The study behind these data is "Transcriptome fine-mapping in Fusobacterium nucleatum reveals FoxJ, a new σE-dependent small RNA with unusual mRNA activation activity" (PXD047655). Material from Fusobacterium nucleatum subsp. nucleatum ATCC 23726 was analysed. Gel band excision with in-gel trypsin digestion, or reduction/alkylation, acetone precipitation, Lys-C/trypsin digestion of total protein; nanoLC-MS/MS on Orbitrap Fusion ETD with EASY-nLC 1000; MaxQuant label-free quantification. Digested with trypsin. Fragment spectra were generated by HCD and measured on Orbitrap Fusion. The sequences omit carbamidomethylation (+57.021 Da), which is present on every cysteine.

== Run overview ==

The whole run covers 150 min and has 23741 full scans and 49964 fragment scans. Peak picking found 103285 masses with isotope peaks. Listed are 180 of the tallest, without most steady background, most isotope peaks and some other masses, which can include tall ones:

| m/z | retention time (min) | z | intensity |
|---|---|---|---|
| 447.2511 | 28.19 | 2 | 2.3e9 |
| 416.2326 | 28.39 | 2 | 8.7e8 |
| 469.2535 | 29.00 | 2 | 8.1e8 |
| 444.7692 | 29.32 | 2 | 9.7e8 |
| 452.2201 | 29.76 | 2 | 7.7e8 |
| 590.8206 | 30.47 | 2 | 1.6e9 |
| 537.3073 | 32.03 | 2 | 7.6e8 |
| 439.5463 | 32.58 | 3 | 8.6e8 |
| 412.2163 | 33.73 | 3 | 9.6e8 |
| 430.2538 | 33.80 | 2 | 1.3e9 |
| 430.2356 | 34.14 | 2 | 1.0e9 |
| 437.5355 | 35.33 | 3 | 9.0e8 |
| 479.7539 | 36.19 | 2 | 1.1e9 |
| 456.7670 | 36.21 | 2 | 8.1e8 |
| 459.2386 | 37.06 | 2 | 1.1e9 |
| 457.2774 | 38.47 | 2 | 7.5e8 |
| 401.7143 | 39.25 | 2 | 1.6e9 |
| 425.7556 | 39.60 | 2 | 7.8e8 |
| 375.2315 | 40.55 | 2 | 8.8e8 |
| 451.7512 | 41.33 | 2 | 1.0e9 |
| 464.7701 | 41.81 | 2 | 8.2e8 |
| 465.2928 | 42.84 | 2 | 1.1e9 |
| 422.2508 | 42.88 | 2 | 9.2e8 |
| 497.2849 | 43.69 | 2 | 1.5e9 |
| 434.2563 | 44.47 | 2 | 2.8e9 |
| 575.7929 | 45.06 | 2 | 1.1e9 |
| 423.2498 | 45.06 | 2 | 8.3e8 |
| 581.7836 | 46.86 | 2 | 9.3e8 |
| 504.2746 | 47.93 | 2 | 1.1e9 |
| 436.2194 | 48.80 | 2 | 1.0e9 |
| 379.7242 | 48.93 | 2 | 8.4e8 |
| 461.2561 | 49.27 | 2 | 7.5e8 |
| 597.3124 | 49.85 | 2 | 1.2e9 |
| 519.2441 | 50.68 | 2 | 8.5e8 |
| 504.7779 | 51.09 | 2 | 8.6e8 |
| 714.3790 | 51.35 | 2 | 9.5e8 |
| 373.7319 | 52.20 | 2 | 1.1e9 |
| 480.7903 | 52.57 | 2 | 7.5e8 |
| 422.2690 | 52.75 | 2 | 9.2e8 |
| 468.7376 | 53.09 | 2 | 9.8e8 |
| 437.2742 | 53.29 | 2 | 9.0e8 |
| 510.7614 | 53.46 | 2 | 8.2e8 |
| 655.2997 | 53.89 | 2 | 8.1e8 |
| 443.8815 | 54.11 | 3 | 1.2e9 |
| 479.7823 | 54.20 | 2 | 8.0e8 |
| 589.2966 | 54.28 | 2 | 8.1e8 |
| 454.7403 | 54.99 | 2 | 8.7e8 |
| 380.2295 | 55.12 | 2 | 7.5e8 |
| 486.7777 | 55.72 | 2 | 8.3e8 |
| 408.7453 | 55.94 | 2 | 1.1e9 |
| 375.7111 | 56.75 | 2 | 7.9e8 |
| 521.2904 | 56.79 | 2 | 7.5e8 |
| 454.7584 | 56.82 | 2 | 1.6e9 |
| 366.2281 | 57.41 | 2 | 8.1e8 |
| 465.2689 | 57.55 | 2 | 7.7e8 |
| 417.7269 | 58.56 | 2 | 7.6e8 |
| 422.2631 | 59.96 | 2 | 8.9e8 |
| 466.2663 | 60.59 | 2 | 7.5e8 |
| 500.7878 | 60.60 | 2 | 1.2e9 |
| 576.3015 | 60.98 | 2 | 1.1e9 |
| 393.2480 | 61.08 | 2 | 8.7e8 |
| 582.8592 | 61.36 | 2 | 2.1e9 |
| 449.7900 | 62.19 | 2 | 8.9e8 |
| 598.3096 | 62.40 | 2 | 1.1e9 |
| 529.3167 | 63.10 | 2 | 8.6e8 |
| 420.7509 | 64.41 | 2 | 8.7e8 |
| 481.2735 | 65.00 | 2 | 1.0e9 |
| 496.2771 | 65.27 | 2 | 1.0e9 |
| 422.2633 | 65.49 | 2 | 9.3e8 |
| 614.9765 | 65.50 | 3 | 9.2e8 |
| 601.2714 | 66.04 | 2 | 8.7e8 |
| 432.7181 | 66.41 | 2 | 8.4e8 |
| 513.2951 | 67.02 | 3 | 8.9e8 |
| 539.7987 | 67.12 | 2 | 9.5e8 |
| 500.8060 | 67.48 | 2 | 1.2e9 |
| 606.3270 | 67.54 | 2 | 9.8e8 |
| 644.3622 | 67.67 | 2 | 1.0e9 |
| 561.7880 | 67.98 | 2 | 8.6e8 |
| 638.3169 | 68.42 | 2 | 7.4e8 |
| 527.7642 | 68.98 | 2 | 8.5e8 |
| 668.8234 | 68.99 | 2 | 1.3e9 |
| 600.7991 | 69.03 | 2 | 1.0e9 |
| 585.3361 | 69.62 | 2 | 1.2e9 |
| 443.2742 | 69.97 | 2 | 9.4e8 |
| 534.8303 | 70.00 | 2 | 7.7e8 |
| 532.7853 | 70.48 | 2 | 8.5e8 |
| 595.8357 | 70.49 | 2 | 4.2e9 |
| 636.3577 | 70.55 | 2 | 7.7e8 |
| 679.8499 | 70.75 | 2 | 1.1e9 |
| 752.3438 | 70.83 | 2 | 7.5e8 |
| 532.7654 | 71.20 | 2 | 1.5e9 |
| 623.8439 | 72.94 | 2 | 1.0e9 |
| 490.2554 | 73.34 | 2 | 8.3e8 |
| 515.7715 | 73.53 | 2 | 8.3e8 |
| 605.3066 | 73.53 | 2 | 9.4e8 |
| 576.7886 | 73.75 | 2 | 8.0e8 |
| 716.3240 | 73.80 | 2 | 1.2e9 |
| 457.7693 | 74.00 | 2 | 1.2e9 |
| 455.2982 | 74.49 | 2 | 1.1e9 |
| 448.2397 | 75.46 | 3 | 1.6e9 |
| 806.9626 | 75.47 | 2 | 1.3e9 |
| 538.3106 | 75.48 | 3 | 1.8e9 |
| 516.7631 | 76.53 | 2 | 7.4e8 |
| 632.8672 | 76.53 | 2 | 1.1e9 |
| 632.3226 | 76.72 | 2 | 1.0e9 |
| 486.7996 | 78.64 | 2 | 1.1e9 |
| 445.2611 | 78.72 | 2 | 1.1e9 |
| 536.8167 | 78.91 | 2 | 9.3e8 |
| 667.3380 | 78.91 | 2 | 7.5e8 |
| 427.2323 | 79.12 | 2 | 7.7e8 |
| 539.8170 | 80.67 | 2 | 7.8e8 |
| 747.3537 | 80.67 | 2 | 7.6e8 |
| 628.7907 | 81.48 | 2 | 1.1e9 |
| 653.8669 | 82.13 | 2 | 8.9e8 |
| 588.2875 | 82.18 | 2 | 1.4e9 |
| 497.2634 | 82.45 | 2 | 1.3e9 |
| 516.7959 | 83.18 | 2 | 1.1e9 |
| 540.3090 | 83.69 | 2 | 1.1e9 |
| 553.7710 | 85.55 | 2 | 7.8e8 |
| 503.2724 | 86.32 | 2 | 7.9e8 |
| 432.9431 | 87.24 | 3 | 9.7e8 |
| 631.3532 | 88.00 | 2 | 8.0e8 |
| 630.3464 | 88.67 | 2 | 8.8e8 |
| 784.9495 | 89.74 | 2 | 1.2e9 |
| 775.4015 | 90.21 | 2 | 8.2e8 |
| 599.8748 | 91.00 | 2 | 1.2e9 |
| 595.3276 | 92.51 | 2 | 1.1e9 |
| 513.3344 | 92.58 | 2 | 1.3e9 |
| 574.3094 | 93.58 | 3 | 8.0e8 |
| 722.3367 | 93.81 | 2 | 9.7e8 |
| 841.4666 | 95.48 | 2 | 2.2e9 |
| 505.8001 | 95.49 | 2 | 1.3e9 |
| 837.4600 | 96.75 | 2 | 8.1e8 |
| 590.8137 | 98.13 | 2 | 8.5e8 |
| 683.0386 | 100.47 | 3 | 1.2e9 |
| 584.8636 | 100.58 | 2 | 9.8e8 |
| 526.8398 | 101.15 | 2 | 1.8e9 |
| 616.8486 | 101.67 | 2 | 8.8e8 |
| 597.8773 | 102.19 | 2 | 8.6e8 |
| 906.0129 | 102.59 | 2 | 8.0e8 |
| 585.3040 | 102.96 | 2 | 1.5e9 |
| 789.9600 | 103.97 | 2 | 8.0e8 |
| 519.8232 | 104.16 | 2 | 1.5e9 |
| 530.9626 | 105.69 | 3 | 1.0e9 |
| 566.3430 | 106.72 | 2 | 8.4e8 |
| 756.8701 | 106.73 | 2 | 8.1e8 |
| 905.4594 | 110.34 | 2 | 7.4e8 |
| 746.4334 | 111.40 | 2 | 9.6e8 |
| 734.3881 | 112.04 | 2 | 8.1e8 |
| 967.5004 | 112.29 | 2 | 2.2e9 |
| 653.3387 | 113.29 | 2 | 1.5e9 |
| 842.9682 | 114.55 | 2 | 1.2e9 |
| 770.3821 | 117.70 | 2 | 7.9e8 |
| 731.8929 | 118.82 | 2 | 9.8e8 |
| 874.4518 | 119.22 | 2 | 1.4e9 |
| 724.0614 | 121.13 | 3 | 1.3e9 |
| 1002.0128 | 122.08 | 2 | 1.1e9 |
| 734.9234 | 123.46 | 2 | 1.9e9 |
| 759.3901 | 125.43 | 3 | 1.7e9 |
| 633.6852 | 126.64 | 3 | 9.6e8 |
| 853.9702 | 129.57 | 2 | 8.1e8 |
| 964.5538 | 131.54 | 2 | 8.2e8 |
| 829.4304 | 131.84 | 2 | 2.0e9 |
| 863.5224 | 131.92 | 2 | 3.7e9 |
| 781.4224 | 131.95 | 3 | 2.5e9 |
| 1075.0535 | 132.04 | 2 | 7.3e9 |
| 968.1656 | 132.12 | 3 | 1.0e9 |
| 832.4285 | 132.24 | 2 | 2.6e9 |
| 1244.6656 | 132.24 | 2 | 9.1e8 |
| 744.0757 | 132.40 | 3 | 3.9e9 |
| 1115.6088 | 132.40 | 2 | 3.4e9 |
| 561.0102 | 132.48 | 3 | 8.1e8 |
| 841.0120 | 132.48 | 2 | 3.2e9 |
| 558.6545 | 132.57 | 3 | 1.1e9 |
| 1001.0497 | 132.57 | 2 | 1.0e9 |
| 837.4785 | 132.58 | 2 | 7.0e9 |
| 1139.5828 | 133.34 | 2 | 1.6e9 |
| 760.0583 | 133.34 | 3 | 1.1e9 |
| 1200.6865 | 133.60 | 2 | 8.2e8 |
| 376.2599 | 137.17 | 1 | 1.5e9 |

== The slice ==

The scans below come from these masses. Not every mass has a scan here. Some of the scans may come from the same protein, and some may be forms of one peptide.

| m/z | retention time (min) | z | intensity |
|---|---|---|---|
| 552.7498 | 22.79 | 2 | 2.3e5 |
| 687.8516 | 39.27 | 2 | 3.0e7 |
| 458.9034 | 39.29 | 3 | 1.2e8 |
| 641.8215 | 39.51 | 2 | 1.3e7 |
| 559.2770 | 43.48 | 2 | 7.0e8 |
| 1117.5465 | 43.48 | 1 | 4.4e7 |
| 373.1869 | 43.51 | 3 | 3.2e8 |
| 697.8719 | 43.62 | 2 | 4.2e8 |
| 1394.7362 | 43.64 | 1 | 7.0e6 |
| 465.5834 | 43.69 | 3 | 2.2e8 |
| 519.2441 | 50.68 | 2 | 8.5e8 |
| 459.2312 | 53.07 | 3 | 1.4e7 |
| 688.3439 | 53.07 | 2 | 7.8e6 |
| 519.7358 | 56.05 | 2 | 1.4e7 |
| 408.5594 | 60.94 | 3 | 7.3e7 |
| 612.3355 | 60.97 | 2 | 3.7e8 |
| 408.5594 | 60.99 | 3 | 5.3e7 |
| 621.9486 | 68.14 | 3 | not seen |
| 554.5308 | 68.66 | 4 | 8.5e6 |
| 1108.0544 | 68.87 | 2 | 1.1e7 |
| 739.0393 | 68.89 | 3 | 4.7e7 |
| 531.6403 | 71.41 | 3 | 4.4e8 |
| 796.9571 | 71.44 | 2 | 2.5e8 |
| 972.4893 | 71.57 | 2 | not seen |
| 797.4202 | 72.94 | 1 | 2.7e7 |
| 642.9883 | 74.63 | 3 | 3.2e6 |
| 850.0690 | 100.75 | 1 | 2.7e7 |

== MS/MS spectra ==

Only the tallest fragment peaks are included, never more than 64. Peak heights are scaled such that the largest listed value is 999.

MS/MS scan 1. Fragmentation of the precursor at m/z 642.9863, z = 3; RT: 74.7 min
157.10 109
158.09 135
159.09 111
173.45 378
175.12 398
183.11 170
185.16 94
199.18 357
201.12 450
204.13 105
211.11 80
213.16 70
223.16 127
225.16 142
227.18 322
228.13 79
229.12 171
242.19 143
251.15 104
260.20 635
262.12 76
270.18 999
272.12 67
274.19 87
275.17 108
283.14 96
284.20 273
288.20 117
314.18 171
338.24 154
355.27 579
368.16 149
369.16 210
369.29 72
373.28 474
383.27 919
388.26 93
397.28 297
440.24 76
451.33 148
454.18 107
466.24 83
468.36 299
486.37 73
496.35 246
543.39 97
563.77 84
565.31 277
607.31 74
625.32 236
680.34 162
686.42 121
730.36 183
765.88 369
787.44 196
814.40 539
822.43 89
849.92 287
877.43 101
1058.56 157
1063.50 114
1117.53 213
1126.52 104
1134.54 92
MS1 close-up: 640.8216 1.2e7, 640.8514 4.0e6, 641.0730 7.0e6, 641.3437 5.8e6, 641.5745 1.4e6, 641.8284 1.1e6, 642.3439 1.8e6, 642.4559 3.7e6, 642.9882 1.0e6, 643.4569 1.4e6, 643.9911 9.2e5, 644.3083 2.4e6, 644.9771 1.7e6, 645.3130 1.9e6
Matched peaks: 158.09 [y1-NH3], 159.09 [imm W], 175.12 [y1], 201.12 [a2], 211.11 [b2-H2O], 229.12 [b2], 440.24 [internal-WRP], 466.24 [y3], 565.31 [y4], 680.34 [y5], 730.36 [y12^2], 765.88 [y13^2], 814.40 [y14^2], 849.92 [y15^2], 1117.53 [y10]
Best match: EVAPAWRPN[-17.0265]GSVDVQYR
Match confidence: 0.70
Competing matches: none close
Protein: Major outer membrane protein (HMPREF0397_1003, D5RCR8), if the peptide is right

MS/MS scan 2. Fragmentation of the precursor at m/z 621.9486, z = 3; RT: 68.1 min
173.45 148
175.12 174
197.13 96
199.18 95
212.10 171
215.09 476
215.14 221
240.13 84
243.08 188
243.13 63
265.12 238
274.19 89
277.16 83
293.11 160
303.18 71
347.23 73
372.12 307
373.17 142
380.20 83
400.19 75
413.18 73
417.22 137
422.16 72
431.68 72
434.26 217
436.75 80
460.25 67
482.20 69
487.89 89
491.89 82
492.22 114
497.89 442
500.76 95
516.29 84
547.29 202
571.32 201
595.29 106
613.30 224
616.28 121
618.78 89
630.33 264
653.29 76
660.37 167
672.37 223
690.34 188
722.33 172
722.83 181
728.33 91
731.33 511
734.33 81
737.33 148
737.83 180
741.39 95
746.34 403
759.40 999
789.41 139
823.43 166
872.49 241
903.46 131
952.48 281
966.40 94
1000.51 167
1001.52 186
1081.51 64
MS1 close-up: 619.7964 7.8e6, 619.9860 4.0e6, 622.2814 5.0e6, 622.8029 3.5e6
Matched peaks: 175.12 [y1], 240.13 [b2-H2O], 303.18 [y3], 373.17 [b3], 400.19 [y4-NH3], 417.22 [y4], 497.89 [y14^3], 516.29 [y5], 613.30 [y6-NH3], 616.28 [precursor-NH3^3], 618.78 [y11^2], 630.33 [y6], 653.29 [y12-H2O^2], 737.33 [y14-H2O^2], 737.83 [y14-NH3^2], 746.34 [y14^2]
Best match: KEDPASPWLGDNVNAGR + a calcium ion in place of two protons (+37.947 Da) (site open)
Match confidence: 0.90
Competing matches: none close
Protein: Major outer membrane protein (HMPREF0397_1003, D5RCR8)

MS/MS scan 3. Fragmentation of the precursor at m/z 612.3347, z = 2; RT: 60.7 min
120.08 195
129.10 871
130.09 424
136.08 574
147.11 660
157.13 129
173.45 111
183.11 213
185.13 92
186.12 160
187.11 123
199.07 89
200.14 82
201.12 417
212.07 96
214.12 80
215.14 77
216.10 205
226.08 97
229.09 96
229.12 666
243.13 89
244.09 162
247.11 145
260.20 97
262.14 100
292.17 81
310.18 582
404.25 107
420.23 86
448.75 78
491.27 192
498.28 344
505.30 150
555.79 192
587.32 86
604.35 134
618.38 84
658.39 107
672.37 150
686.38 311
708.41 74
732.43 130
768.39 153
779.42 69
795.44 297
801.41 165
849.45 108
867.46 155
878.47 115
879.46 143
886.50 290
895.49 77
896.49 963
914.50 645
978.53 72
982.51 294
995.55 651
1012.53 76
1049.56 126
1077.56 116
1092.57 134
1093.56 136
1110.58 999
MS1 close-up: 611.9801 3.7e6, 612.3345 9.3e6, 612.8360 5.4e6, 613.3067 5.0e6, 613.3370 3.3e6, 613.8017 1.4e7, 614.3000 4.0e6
Matched peaks: 129.10 [y1-H2O], 130.09 [y1-NH3], 136.08 [imm Y], 147.11 [y1], 201.12 [a2], 215.14 [internal-LE-CO], 229.12 [b2], 243.13 [internal-LE], 292.17 [y2-H2O], 310.18 [y2], 448.75 [y7^2], 498.28 [y8^2], 555.79 [y9^2], 672.37 [b6], 708.41 [y5], 795.44 [y6], 878.47 [y7-H2O], 879.46 [y7-NH3], 886.50 [a8], 896.49 [y7], 914.50 [b8], 978.53 [y8-NH3], 995.55 [y8], 1049.56 [a9], 1077.56 [b9], 1092.57 [y9-H2O], 1093.56 [y9-NH3], 1110.58 [y9]
Best match: IDVTSRLEYK
Match confidence: 0.99
Competing matches: none close
Protein: Major outer membrane protein (HMPREF0397_1003, D5RCR8)

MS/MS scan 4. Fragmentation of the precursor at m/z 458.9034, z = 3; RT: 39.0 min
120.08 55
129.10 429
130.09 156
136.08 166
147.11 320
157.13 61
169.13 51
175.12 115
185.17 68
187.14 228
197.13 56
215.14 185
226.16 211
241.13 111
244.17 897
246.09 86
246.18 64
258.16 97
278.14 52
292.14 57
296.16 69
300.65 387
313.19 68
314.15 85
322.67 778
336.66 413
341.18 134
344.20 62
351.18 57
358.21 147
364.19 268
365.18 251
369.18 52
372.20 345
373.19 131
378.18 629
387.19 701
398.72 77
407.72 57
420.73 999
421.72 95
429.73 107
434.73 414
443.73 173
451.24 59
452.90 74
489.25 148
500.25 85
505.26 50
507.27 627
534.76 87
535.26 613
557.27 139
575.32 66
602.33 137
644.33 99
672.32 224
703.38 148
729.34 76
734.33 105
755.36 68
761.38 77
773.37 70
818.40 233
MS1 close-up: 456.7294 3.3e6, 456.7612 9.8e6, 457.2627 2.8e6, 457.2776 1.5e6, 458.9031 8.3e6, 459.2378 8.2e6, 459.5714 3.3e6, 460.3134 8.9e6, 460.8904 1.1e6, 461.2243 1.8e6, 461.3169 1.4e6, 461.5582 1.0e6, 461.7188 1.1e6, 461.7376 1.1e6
Matched peaks: 129.10 [y1-H2O], 130.09 [y1-NH3], 136.08 [imm Y], 147.11 [y1], 187.14 [internal-TL-CO], 197.13 [internal-TL-H2O], 215.14 [internal-TL], 226.16 [y2-H2O], 241.13 [b2-NH3], 244.17 [y2], 246.09 [internal-MN], 258.16 [b2], 336.66 [b5^2], 341.18 [y3-NH3], 344.20 [a3], 358.21 [y3], 372.20 [b3], 378.18 [b6-H2O^2], 387.19 [b6^2], 420.73 [y7^2], 434.73 [b7-H2O^2], 443.73 [b7^2], 452.90 [precursor-H2O^3], 489.25 [y4], 500.25 [b8-H2O^2], 507.27 [a4], 535.26 [b4], 557.27 [b9-H2O^2], 602.33 [y5], 644.33 [a5], 672.32 [b5], 703.38 [y6], 755.36 [b6-H2O], 773.37 [b6]
Best match: TRNYHTLMNPK
Match confidence: 0.99
Competing matches: none close
Protein: Major outer membrane protein (HMPREF0397_1003, D5RCR8)

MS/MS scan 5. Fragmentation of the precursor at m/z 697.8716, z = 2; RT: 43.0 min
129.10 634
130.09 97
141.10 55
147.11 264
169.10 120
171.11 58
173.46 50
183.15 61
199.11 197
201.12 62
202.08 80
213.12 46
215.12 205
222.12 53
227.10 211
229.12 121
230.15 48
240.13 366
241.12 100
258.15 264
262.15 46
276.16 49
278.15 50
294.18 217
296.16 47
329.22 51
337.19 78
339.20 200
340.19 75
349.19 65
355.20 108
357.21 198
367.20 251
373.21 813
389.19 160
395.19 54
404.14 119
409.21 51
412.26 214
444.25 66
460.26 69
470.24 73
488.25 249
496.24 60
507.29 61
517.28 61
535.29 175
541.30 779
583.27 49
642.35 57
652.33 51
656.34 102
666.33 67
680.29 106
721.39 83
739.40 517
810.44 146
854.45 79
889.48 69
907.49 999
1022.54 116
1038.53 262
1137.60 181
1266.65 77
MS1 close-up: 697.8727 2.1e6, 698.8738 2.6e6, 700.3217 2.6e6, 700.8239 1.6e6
Matched peaks: 129.10 [y1-H2O], 130.09 [y1-NH3], 141.10 [internal-PA-CO], 147.11 [y1], 169.10 [internal-PA], 171.11 [internal-PT-CO], 199.11 [internal-PT], 201.12 [internal-EV-CO], 227.10 [internal-PE], 229.12 [internal-EV], 230.15 [a2], 240.13 [b2-H2O], 241.12 [b2-NH3], 258.15 [b2], 276.16 [y2], 278.15 [internal-PTP-H2O], 296.16 [internal-PTP], 329.22 [a3], 339.20 [b3-H2O], 340.19 [b3-NH3], 355.20 [y3-H2O], 357.21 [b3], 367.20 [internal-PAPT], 373.21 [y3], 395.19 [internal-PAPE], 444.25 [y4], 460.26 [a4], 470.24 [b4-H2O], 488.25 [b4], 535.29 [internal-PAPTPA], 541.30 [y5], 642.35 [y6], 656.34 [b6], 721.39 [y7-H2O], 739.40 [y7], 810.44 [y8], 854.45 [b8], 889.48 [y9-H2O], 907.49 [y9], 1022.54 [b10], 1038.53 [y10], 1137.60 [y11], 1266.65 [y12]
Best match: KEVMPAPTPAPEK
Match confidence: 0.99
Competing matches: none close
Protein: Major outer membrane protein (HMPREF0397_1003, D5RCR8)

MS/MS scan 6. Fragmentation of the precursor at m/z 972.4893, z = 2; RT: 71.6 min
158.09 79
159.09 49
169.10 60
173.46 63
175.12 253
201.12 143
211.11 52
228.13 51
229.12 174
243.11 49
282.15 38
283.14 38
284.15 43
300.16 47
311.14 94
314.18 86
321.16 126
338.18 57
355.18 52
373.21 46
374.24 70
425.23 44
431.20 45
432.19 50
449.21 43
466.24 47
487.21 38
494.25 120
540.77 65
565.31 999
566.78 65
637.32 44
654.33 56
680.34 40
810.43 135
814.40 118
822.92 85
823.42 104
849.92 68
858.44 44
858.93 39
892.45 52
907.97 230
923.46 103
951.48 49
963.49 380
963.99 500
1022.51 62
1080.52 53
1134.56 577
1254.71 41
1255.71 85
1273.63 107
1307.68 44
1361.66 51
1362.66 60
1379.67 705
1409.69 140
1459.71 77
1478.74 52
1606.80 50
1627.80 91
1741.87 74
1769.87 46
Matched peaks: 158.09 [y1-NH3], 159.09 [imm W], 169.10 [internal-AP], 175.12 [y1], 201.12 [a2], 211.11 [b2-H2O], 228.13 [internal-VQ], 229.12 [b2], 282.15 [b3-H2O], 300.16 [b3], 321.16 [y2-NH3], 338.18 [y2], 355.18 [internal-PAW], 425.23 [internal-RPNG], 449.21 [y3-NH3], 466.24 [y3], 565.31 [y4], 637.32 [y11-NH3^2], 654.33 [b6], 680.34 [y5], 810.43 [b7], 814.40 [y14-NH3^2], 822.92 [y14^2], 823.42 [y14^2+i], 849.92 [y15-NH3^2], 858.44 [y15^2], 907.97 [y16^2], 923.46 [y8], 963.49 [precursor-H2O^2], 963.99 [precursor-NH3^2], 1134.56 [y10], 1273.63 [y11-NH3], 1361.66 [b13-H2O], 1362.66 [b13-NH3], 1379.67 [b13], 1459.71 [y12-NH3], 1478.74 [b14], 1606.80 [b15], 1627.80 [y14-NH3], 1741.87 [a16], 1769.87 [b16]
Best match: EVAPAWRPNGSVDVQYR
Match confidence: 0.99
Competing matches: none close
Protein: Major outer membrane protein (HMPREF0397_1003, D5RCR8)

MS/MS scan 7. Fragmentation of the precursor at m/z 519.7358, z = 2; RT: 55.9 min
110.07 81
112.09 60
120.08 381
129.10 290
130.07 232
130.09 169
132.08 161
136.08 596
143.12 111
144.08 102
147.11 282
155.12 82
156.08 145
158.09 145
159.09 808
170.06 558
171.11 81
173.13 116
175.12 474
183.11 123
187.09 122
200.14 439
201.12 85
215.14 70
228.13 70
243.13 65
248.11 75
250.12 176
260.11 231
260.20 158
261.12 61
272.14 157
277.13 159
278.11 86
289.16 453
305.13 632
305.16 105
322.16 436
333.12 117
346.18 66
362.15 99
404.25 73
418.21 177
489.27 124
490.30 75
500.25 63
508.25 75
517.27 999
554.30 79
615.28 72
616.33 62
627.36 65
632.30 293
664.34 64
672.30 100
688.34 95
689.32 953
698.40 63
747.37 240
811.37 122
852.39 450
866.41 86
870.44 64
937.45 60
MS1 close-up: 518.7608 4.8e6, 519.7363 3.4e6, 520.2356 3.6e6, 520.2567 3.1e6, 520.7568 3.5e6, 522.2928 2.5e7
Matched peaks: 112.09 [imm R-NH3], 136.08 [imm Y], 158.09 [y1-NH3], 159.09 [imm W], 175.12 [y1], 272.14 [y2-NH3], 289.16 [y2], 322.16 [a2], 418.21 [y3], 500.25 [y4-NH3], 517.27 [y4], 615.28 [y5-NH3], 632.30 [y5], 672.30 [y6-NH3], 689.32 [y6], 852.39 [y7]
Best match: WYGN[+0.9840]VENR
Match confidence: 0.99
Competing matches: none close
Protein: Major outer membrane protein (HMPREF0397_1003, D5RCR8)

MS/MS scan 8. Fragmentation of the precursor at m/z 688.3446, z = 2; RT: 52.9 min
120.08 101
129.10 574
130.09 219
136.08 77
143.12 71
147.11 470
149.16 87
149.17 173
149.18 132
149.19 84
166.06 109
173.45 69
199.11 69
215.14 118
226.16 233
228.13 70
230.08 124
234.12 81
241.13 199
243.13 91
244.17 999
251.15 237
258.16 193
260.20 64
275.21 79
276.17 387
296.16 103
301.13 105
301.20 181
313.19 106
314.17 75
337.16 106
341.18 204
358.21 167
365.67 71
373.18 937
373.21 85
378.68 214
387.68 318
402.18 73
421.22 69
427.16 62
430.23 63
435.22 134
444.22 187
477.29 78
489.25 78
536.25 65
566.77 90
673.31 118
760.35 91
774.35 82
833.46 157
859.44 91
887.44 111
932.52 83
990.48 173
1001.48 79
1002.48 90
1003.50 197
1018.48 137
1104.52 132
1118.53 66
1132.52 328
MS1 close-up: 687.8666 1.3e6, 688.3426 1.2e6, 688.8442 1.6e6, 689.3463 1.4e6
Against scan 4, the neutral mass is about 0.99 Da heavier. Shared peaks include scan 4's b2, y1, y2, y3 and y4. Moved by the same mass, divided by the ion's charge: scan 4's b3 to 373.18, b4 to 536.25, b5 to 673.31, b5^2 to 337.16, b6 to 774.35.
Matched peaks: 129.10 [y1-H2O], 130.09 [y1-NH3], 136.08 [imm Y], 147.11 [y1], 215.14 [internal-TL], 226.16 [y2-H2O], 241.13 [b2-NH3], 244.17 [y2], 258.16 [b2], 301.13 [internal-YH], 337.16 [b5^2], 341.18 [y3-NH3], 358.21 [y3], 373.18 [b3], 378.68 [b6-H2O^2], 387.68 [b6^2], 402.18 [internal-YHT], 435.22 [b7-H2O^2], 444.22 [b7^2], 489.25 [y4], 536.25 [b4], 566.77 [b9^2], 673.31 [b5], 774.35 [b6], 859.44 [a7], 887.44 [b7], 990.48 [a8], 1003.50 [y8], 1018.48 [b8], 1104.52 [a9], 1118.53 [y9], 1132.52 [b9]
Best match: TRN[+0.9840]YHTLMNPK
Match confidence: 0.99
Competing matches: none close
Protein: Major outer membrane protein (HMPREF0397_1003, D5RCR8)

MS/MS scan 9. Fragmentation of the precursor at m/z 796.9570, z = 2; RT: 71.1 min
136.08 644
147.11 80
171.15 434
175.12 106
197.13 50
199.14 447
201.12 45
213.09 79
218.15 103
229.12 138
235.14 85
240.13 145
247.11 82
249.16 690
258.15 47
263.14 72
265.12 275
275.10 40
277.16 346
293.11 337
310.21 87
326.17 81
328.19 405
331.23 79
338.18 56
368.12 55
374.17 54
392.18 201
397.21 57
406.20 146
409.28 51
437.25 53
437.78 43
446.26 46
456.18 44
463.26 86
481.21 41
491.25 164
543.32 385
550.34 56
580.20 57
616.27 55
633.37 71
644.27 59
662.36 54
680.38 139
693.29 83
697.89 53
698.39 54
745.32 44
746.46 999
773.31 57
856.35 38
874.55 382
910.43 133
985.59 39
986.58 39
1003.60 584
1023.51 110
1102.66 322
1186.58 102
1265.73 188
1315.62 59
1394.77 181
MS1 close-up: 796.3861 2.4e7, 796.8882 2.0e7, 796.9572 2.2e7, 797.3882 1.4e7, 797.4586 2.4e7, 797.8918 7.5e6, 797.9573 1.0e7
Matched peaks: 136.08 [imm Y], 171.15 [a2], 175.12 [y1], 197.13 [internal-PV], 199.14 [b2], 201.12 [internal-VE-CO], 229.12 [internal-VE], 235.14 [internal-YV-CO], 240.13 [internal-EK-H2O], 258.15 [internal-EK], 263.14 [internal-YV], 265.12 [internal-EY-CO], 275.10 [internal-EY-H2O], 293.11 [internal-EY], 310.21 [internal-PVI], 328.19 [b3], 338.18 [y2], 374.17 [internal-VEY-H2O], 392.18 [internal-VEY], 409.28 [internal-PVIV], 437.25 [y3], 437.78 [y7^2], 463.26 [a4], 491.25 [b4], 550.34 [y4], 633.37 [y10^2], 697.89 [y11^2], 698.39 [y11^2+i], 746.46 [y6], 874.55 [y7], 985.59 [y8-H2O], 1003.60 [y8], 1102.66 [y9], 1265.73 [y10], 1394.77 [y11]
Best match: VVEYVEKPVIVYR
Match confidence: 0.99
Competing matches: none close
Protein: Major outer membrane protein (HMPREF0397_1003, D5RCR8)
Likely co-fragmented peptide: LYEYLDDHPDIAK [z=2] - 147.11 [y1], 218.15 [y2], 277.16 [b2], 331.23 [y3], 406.20 [b3], 446.26 [y4], 543.32 [y5], 680.38 [y6], 910.43 [y8], 1023.51 [y9], 1186.58 [y10], 1315.62 [y11]

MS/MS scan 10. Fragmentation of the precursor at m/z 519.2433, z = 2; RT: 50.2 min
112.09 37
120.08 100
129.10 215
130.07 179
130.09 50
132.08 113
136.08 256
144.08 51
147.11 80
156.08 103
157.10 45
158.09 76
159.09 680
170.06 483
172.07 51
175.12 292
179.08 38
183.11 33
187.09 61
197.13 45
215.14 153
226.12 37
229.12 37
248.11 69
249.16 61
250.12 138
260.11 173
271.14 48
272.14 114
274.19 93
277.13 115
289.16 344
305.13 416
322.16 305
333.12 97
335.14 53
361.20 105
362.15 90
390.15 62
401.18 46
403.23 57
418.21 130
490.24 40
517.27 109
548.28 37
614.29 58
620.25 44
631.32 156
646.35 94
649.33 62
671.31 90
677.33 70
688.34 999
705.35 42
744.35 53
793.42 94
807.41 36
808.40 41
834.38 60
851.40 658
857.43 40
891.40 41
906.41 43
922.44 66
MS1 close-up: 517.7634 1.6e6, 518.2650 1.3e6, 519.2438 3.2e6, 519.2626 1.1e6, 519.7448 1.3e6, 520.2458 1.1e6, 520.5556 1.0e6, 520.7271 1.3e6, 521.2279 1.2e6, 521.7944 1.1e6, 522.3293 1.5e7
Against scan 7, this peptide measures about 0.99 Da lighter. Shared peaks include that scan's y1, y2, y3 and y4. Moved by the same mass: scan 7's y5 to 631.32, y6 to 688.34, y7 to 851.40.
Matched peaks: 112.09 [imm R-NH3], 136.08 [imm Y], 158.09 [y1-NH3], 159.09 [imm W], 172.07 [internal-GN], 175.12 [y1], 229.12 [internal-VE], 271.14 [internal-GNV], 272.14 [y2-NH3], 289.16 [y2], 322.16 [a2], 335.14 [internal-YGN], 401.18 [y3-NH3], 418.21 [y3], 517.27 [y4], 614.29 [y5-NH3], 631.32 [y5], 671.31 [y6-NH3], 688.34 [y6], 834.38 [y7-NH3], 851.40 [y7]
Best match: WYGNVENR
Match confidence: 0.99
Competing matches: none close
Protein: Major outer membrane protein (HMPREF0397_1003, D5RCR8)

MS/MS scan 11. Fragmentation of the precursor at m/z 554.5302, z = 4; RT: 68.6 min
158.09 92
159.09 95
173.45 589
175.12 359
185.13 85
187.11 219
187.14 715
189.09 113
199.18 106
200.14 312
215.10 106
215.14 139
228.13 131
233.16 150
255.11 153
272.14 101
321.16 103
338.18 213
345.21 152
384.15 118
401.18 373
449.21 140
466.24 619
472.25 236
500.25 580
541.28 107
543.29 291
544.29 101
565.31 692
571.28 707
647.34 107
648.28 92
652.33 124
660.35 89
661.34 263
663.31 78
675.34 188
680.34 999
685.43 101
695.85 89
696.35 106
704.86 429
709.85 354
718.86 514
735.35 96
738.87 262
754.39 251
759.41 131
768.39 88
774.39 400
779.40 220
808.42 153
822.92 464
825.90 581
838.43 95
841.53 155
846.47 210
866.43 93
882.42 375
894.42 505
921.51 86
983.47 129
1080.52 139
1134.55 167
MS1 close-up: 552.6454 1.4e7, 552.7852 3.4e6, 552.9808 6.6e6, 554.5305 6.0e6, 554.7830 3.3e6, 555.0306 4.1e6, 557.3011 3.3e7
Against scan 6, the neutral mass is about 271.13 Da heavier. Shared peaks include scan 6's y1, y2, y3, y4, y5, y10 and y14^2. Moved by the same mass: scan 6's b2 to 500.25 (b4 here), b3 to 571.28 (b5 here).
Matched peaks: 158.09 [y1-NH3], 159.09 [imm W], 175.12 [y1], 187.11 [internal-SV], 200.14 [internal-VQ-CO], 215.10 [internal-VD], 228.13 [internal-VQ], 255.11 [b2-NH3], 272.14 [b2], 321.16 [y2-NH3], 338.18 [y2], 384.15 [b3-NH3], 401.18 [b3], 449.21 [y3-NH3], 466.24 [y3], 472.25 [a4], 500.25 [b4], 541.28 [b9^2], 543.29 [a5], 565.31 [y4], 571.28 [b5], 663.31 [y5-NH3], 675.34 [b12^2], 680.34 [y5], 709.85 [b13-H2O^2], 718.86 [b13^2], 738.87 [y12^2], 768.39 [b14^2], 774.39 [y13^2], 779.40 [y6], 822.92 [y14^2], 825.90 [b15^2], 866.43 [y7], 1134.55 [y10]
Best match: DREVAPAWRPNGSVDVQYR
Match confidence: 0.99
Competing matches: none close
Protein: Major outer membrane protein (HMPREF0397_1003, D5RCR8)

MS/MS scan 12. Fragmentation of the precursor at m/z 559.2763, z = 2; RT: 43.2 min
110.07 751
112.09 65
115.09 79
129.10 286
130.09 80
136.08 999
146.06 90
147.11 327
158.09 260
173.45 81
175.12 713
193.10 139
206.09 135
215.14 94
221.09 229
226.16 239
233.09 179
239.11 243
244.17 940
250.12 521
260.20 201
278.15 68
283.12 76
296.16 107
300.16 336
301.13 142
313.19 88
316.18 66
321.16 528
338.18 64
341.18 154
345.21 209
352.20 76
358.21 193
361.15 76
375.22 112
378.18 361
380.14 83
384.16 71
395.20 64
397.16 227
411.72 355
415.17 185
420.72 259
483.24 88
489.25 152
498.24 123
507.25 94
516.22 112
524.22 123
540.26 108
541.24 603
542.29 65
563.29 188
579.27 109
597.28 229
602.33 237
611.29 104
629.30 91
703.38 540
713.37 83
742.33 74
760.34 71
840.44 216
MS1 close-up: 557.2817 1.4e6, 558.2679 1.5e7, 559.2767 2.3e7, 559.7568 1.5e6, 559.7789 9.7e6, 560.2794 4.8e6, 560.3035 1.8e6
Compared with scan 4, this peptide measures about 257.15 Da lighter. Recurring here: that scan's y1, y2, y3, y4, y5, y6 and y7^2. Shifted by that mass: that scan's b5 to 415.17 (b3 here), b6 to 516.22 (b4 here).
Matched peaks: 110.07 [imm H], 129.10 [y1-H2O], 130.09 [y1-NH3], 136.08 [imm Y], 147.11 [y1], 215.14 [internal-TL], 226.16 [y2-H2O], 239.11 [internal-HT], 244.17 [y2], 250.12 [a2], 301.13 [internal-YH], 341.18 [y3-NH3], 352.20 [y6^2], 358.21 [y3], 397.16 [b3-H2O], 411.72 [y7-H2O^2], 415.17 [b3], 420.72 [y7^2], 483.24 [internal-HTLM], 489.25 [y4], 516.22 [b4], 602.33 [y5], 611.29 [b5-H2O], 629.30 [b5], 703.38 [y6], 742.33 [b6-H2O], 760.34 [b6], 840.44 [y7]
Best match: NYHTLMNPK
Match confidence: 0.99
Competing matches: none close
Protein: Major outer membrane protein (HMPREF0397_1003, D5RCR8)

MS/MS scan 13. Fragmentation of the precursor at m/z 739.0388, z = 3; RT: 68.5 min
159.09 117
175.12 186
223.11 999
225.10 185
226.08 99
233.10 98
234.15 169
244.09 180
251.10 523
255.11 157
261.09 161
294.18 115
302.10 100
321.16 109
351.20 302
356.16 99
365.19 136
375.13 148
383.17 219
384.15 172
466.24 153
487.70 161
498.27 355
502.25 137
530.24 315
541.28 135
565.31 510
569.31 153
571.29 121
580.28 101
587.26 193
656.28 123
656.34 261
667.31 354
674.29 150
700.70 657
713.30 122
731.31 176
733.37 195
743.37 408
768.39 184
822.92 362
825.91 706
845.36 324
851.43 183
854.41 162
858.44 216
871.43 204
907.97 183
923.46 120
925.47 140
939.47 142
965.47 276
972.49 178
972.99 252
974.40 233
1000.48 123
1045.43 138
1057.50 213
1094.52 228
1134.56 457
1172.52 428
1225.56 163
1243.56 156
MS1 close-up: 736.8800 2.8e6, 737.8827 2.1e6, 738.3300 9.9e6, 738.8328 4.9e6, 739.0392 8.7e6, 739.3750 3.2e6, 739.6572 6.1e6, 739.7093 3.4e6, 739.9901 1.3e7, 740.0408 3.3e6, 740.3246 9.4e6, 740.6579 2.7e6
Same neutral mass as scan 11, in a different charge state and at about the same time. Recurring here: scan 11's b5, b9^2, b14^2, b15^2, y1, y4, y10 and y14^2.
Matched peaks: 159.09 [imm W], 175.12 [y1], 255.11 [b2-NH3], 321.16 [y2-NH3], 356.16 [internal-PNGS], 383.17 [b3-H2O], 384.15 [b3-NH3], 541.28 [b9^2], 565.31 [y4], 571.29 [b5], 700.70 [y18^3], 733.37 [precursor-NH3^3], 768.39 [b14^2], 822.92 [y14^2], 825.91 [b15^2], 858.44 [y15^2], 907.97 [y16^2], 923.46 [y8], 939.47 [b17^2], 972.49 [y17^2], 972.99 [y17^2+i], 1134.56 [y10]
Best match: DREVAPAWRPNGSVDVQYR
Match confidence: 0.99
Competing matches: none close
Protein: Major outer membrane protein (HMPREF0397_1003, D5RCR8)

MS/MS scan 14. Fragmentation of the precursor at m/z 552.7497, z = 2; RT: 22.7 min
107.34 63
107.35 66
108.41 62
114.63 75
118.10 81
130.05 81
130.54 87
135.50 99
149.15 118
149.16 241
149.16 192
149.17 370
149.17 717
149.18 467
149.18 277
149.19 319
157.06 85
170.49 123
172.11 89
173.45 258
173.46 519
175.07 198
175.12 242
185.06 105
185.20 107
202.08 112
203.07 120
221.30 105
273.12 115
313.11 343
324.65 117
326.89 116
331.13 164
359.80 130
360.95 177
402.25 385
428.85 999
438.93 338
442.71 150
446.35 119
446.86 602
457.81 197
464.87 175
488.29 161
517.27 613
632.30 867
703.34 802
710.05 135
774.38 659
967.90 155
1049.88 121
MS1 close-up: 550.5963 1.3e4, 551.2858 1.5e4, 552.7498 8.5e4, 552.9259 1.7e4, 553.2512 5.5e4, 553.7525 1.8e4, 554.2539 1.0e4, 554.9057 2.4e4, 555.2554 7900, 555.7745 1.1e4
Matched peaks: 175.07 [a2], 175.12 [y1], 185.06 [b2-H2O], 203.07 [b2], 313.11 [b3-H2O], 331.13 [b3], 402.25 [y3], 442.71 [y8-H2O^2], 517.27 [y4], 632.30 [y5], 703.34 [y6], 774.38 [y7]
Best match: DSQAADDQVR
Match confidence: 0.99
Competing matches: none close
Protein: Major outer membrane protein (HMPREF0397_1003, D5RCR8)

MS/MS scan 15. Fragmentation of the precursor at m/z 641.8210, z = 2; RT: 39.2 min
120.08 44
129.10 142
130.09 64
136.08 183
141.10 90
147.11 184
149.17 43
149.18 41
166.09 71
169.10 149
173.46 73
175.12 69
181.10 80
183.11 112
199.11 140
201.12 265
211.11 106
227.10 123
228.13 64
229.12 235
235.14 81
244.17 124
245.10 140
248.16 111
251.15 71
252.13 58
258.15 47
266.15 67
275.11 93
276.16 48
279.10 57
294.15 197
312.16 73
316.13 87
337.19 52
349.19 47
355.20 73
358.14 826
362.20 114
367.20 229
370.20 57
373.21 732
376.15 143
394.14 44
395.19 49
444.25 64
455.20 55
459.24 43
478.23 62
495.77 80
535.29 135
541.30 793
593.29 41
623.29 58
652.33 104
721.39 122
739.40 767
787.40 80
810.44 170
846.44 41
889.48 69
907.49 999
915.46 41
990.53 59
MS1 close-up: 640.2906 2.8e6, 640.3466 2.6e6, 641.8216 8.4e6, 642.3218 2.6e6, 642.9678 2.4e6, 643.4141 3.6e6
Against scan 5, the neutral mass is about 112.10 Da lighter. Recurring here: that scan's y1, y2, y3, y4, y5, y7, y8 and y9. Shifted by that mass: scan 5's b4 to 376.15 (b3 here).
Matched peaks: 129.10 [y1-H2O], 130.09 [y1-NH3], 141.10 [internal-PA-CO], 147.11 [y1], 169.10 [internal-PA], 181.10 [internal-PT-H2O], 199.11 [internal-PT], 201.12 [a2], 211.11 [b2-H2O], 227.10 [internal-PE], 229.12 [b2], 245.10 [internal-M[+15.9949]P], 258.15 [y2-H2O], 266.15 [internal-PAP], 276.16 [y2], 312.16 [b3-CH4SO], 316.13 [internal-M[+15.9949]PA], 355.20 [y3-H2O], 358.14 [b3-H2O], 367.20 [internal-PAPT], 370.20 [y7^2], 373.21 [y3], 376.15 [b3], 395.19 [internal-PAPE], 444.25 [y4], 455.20 [b4-H2O], 535.29 [internal-PAPTPA], 541.30 [y5], 593.29 [internal-PTPAPE], 623.29 [b6-H2O], 721.39 [y7-H2O], 739.40 [y7], 810.44 [y8], 846.44 [b9-CH4SO], 889.48 [y9-H2O], 907.49 [y9], 990.53 [y10-CH4SO]
Best match: EVM[+15.9949]PAPTPAPEK
Match confidence: 0.99
Competing matches: none close
Protein: Major outer membrane protein (HMPREF0397_1003, D5RCR8)

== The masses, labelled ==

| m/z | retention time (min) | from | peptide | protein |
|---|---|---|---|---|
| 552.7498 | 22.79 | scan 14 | DSQAADDQVR | Major outer membrane protein (D5RCR8) |
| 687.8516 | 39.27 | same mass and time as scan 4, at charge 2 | TRNYHTLMNPK | Major outer membrane protein (D5RCR8) |
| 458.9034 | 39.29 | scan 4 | TRNYHTLMNPK | Major outer membrane protein (D5RCR8) |
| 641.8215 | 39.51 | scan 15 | EVM[+15.9949]PAPTPAPEK | Major outer membrane protein (D5RCR8) |
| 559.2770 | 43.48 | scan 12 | NYHTLMNPK | Major outer membrane protein (D5RCR8) |
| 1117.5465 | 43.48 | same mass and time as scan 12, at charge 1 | NYHTLMNPK | Major outer membrane protein (D5RCR8) |
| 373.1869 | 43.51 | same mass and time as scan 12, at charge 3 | NYHTLMNPK | Major outer membrane protein (D5RCR8) |
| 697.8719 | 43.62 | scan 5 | KEVMPAPTPAPEK | Major outer membrane protein (D5RCR8) |
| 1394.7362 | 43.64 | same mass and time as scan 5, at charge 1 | KEVMPAPTPAPEK | Major outer membrane protein (D5RCR8) |
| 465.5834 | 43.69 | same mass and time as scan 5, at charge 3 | KEVMPAPTPAPEK | Major outer membrane protein (D5RCR8) |
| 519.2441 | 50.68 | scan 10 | WYGNVENR | Major outer membrane protein (D5RCR8) |
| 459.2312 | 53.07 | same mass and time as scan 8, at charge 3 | TRN[+0.9840]YHTLMNPK | Major outer membrane protein (D5RCR8) |
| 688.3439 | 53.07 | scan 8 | TRN[+0.9840]YHTLMNPK | Major outer membrane protein (D5RCR8) |
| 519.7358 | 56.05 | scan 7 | WYGN[+0.9840]VENR | Major outer membrane protein (D5RCR8) |
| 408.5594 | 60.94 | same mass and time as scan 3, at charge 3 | IDVTSRLEYK | Major outer membrane protein (D5RCR8) |
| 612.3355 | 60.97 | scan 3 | IDVTSRLEYK | Major outer membrane protein (D5RCR8) |
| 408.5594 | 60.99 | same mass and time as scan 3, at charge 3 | IDVTSRLEYK | Major outer membrane protein (D5RCR8) |
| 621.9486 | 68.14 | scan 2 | KEDPASPWLGDNVNAGR with a calcium ion in place of two protons (+37.947 Da) (unlocalised) | Major outer membrane protein (D5RCR8) |
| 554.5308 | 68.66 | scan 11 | DREVAPAWRPNGSVDVQYR | Major outer membrane protein (D5RCR8) |
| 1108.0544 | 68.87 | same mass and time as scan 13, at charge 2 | DREVAPAWRPNGSVDVQYR | Major outer membrane protein (D5RCR8) |
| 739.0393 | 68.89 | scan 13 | DREVAPAWRPNGSVDVQYR | Major outer membrane protein (D5RCR8) |
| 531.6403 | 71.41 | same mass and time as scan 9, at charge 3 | VVEYVEKPVIVYR | Major outer membrane protein (D5RCR8) |
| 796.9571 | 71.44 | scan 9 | VVEYVEKPVIVYR | Major outer membrane protein (D5RCR8) |
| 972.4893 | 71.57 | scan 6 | EVAPAWRPNGSVDVQYR | Major outer membrane protein (D5RCR8) |
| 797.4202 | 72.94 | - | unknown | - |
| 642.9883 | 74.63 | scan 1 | EVAPAWRPN[-17.0265]GSVDVQYR (uncertain) | Major outer membrane protein (D5RCR8), if the peptide is right |
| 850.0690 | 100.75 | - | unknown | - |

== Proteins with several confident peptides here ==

- Scans 2, 3, 4, 5, 6, 7, 8, 9, 10, 11, 12, 13, 14 and 15: 11 peptides of Major outer membrane protein (HMPREF0397_1003, D5RCR8). These scans cover residues 21-73, 77-93, 112-132 and 147-156 of its 368 residues. Scan 1 may belong here too.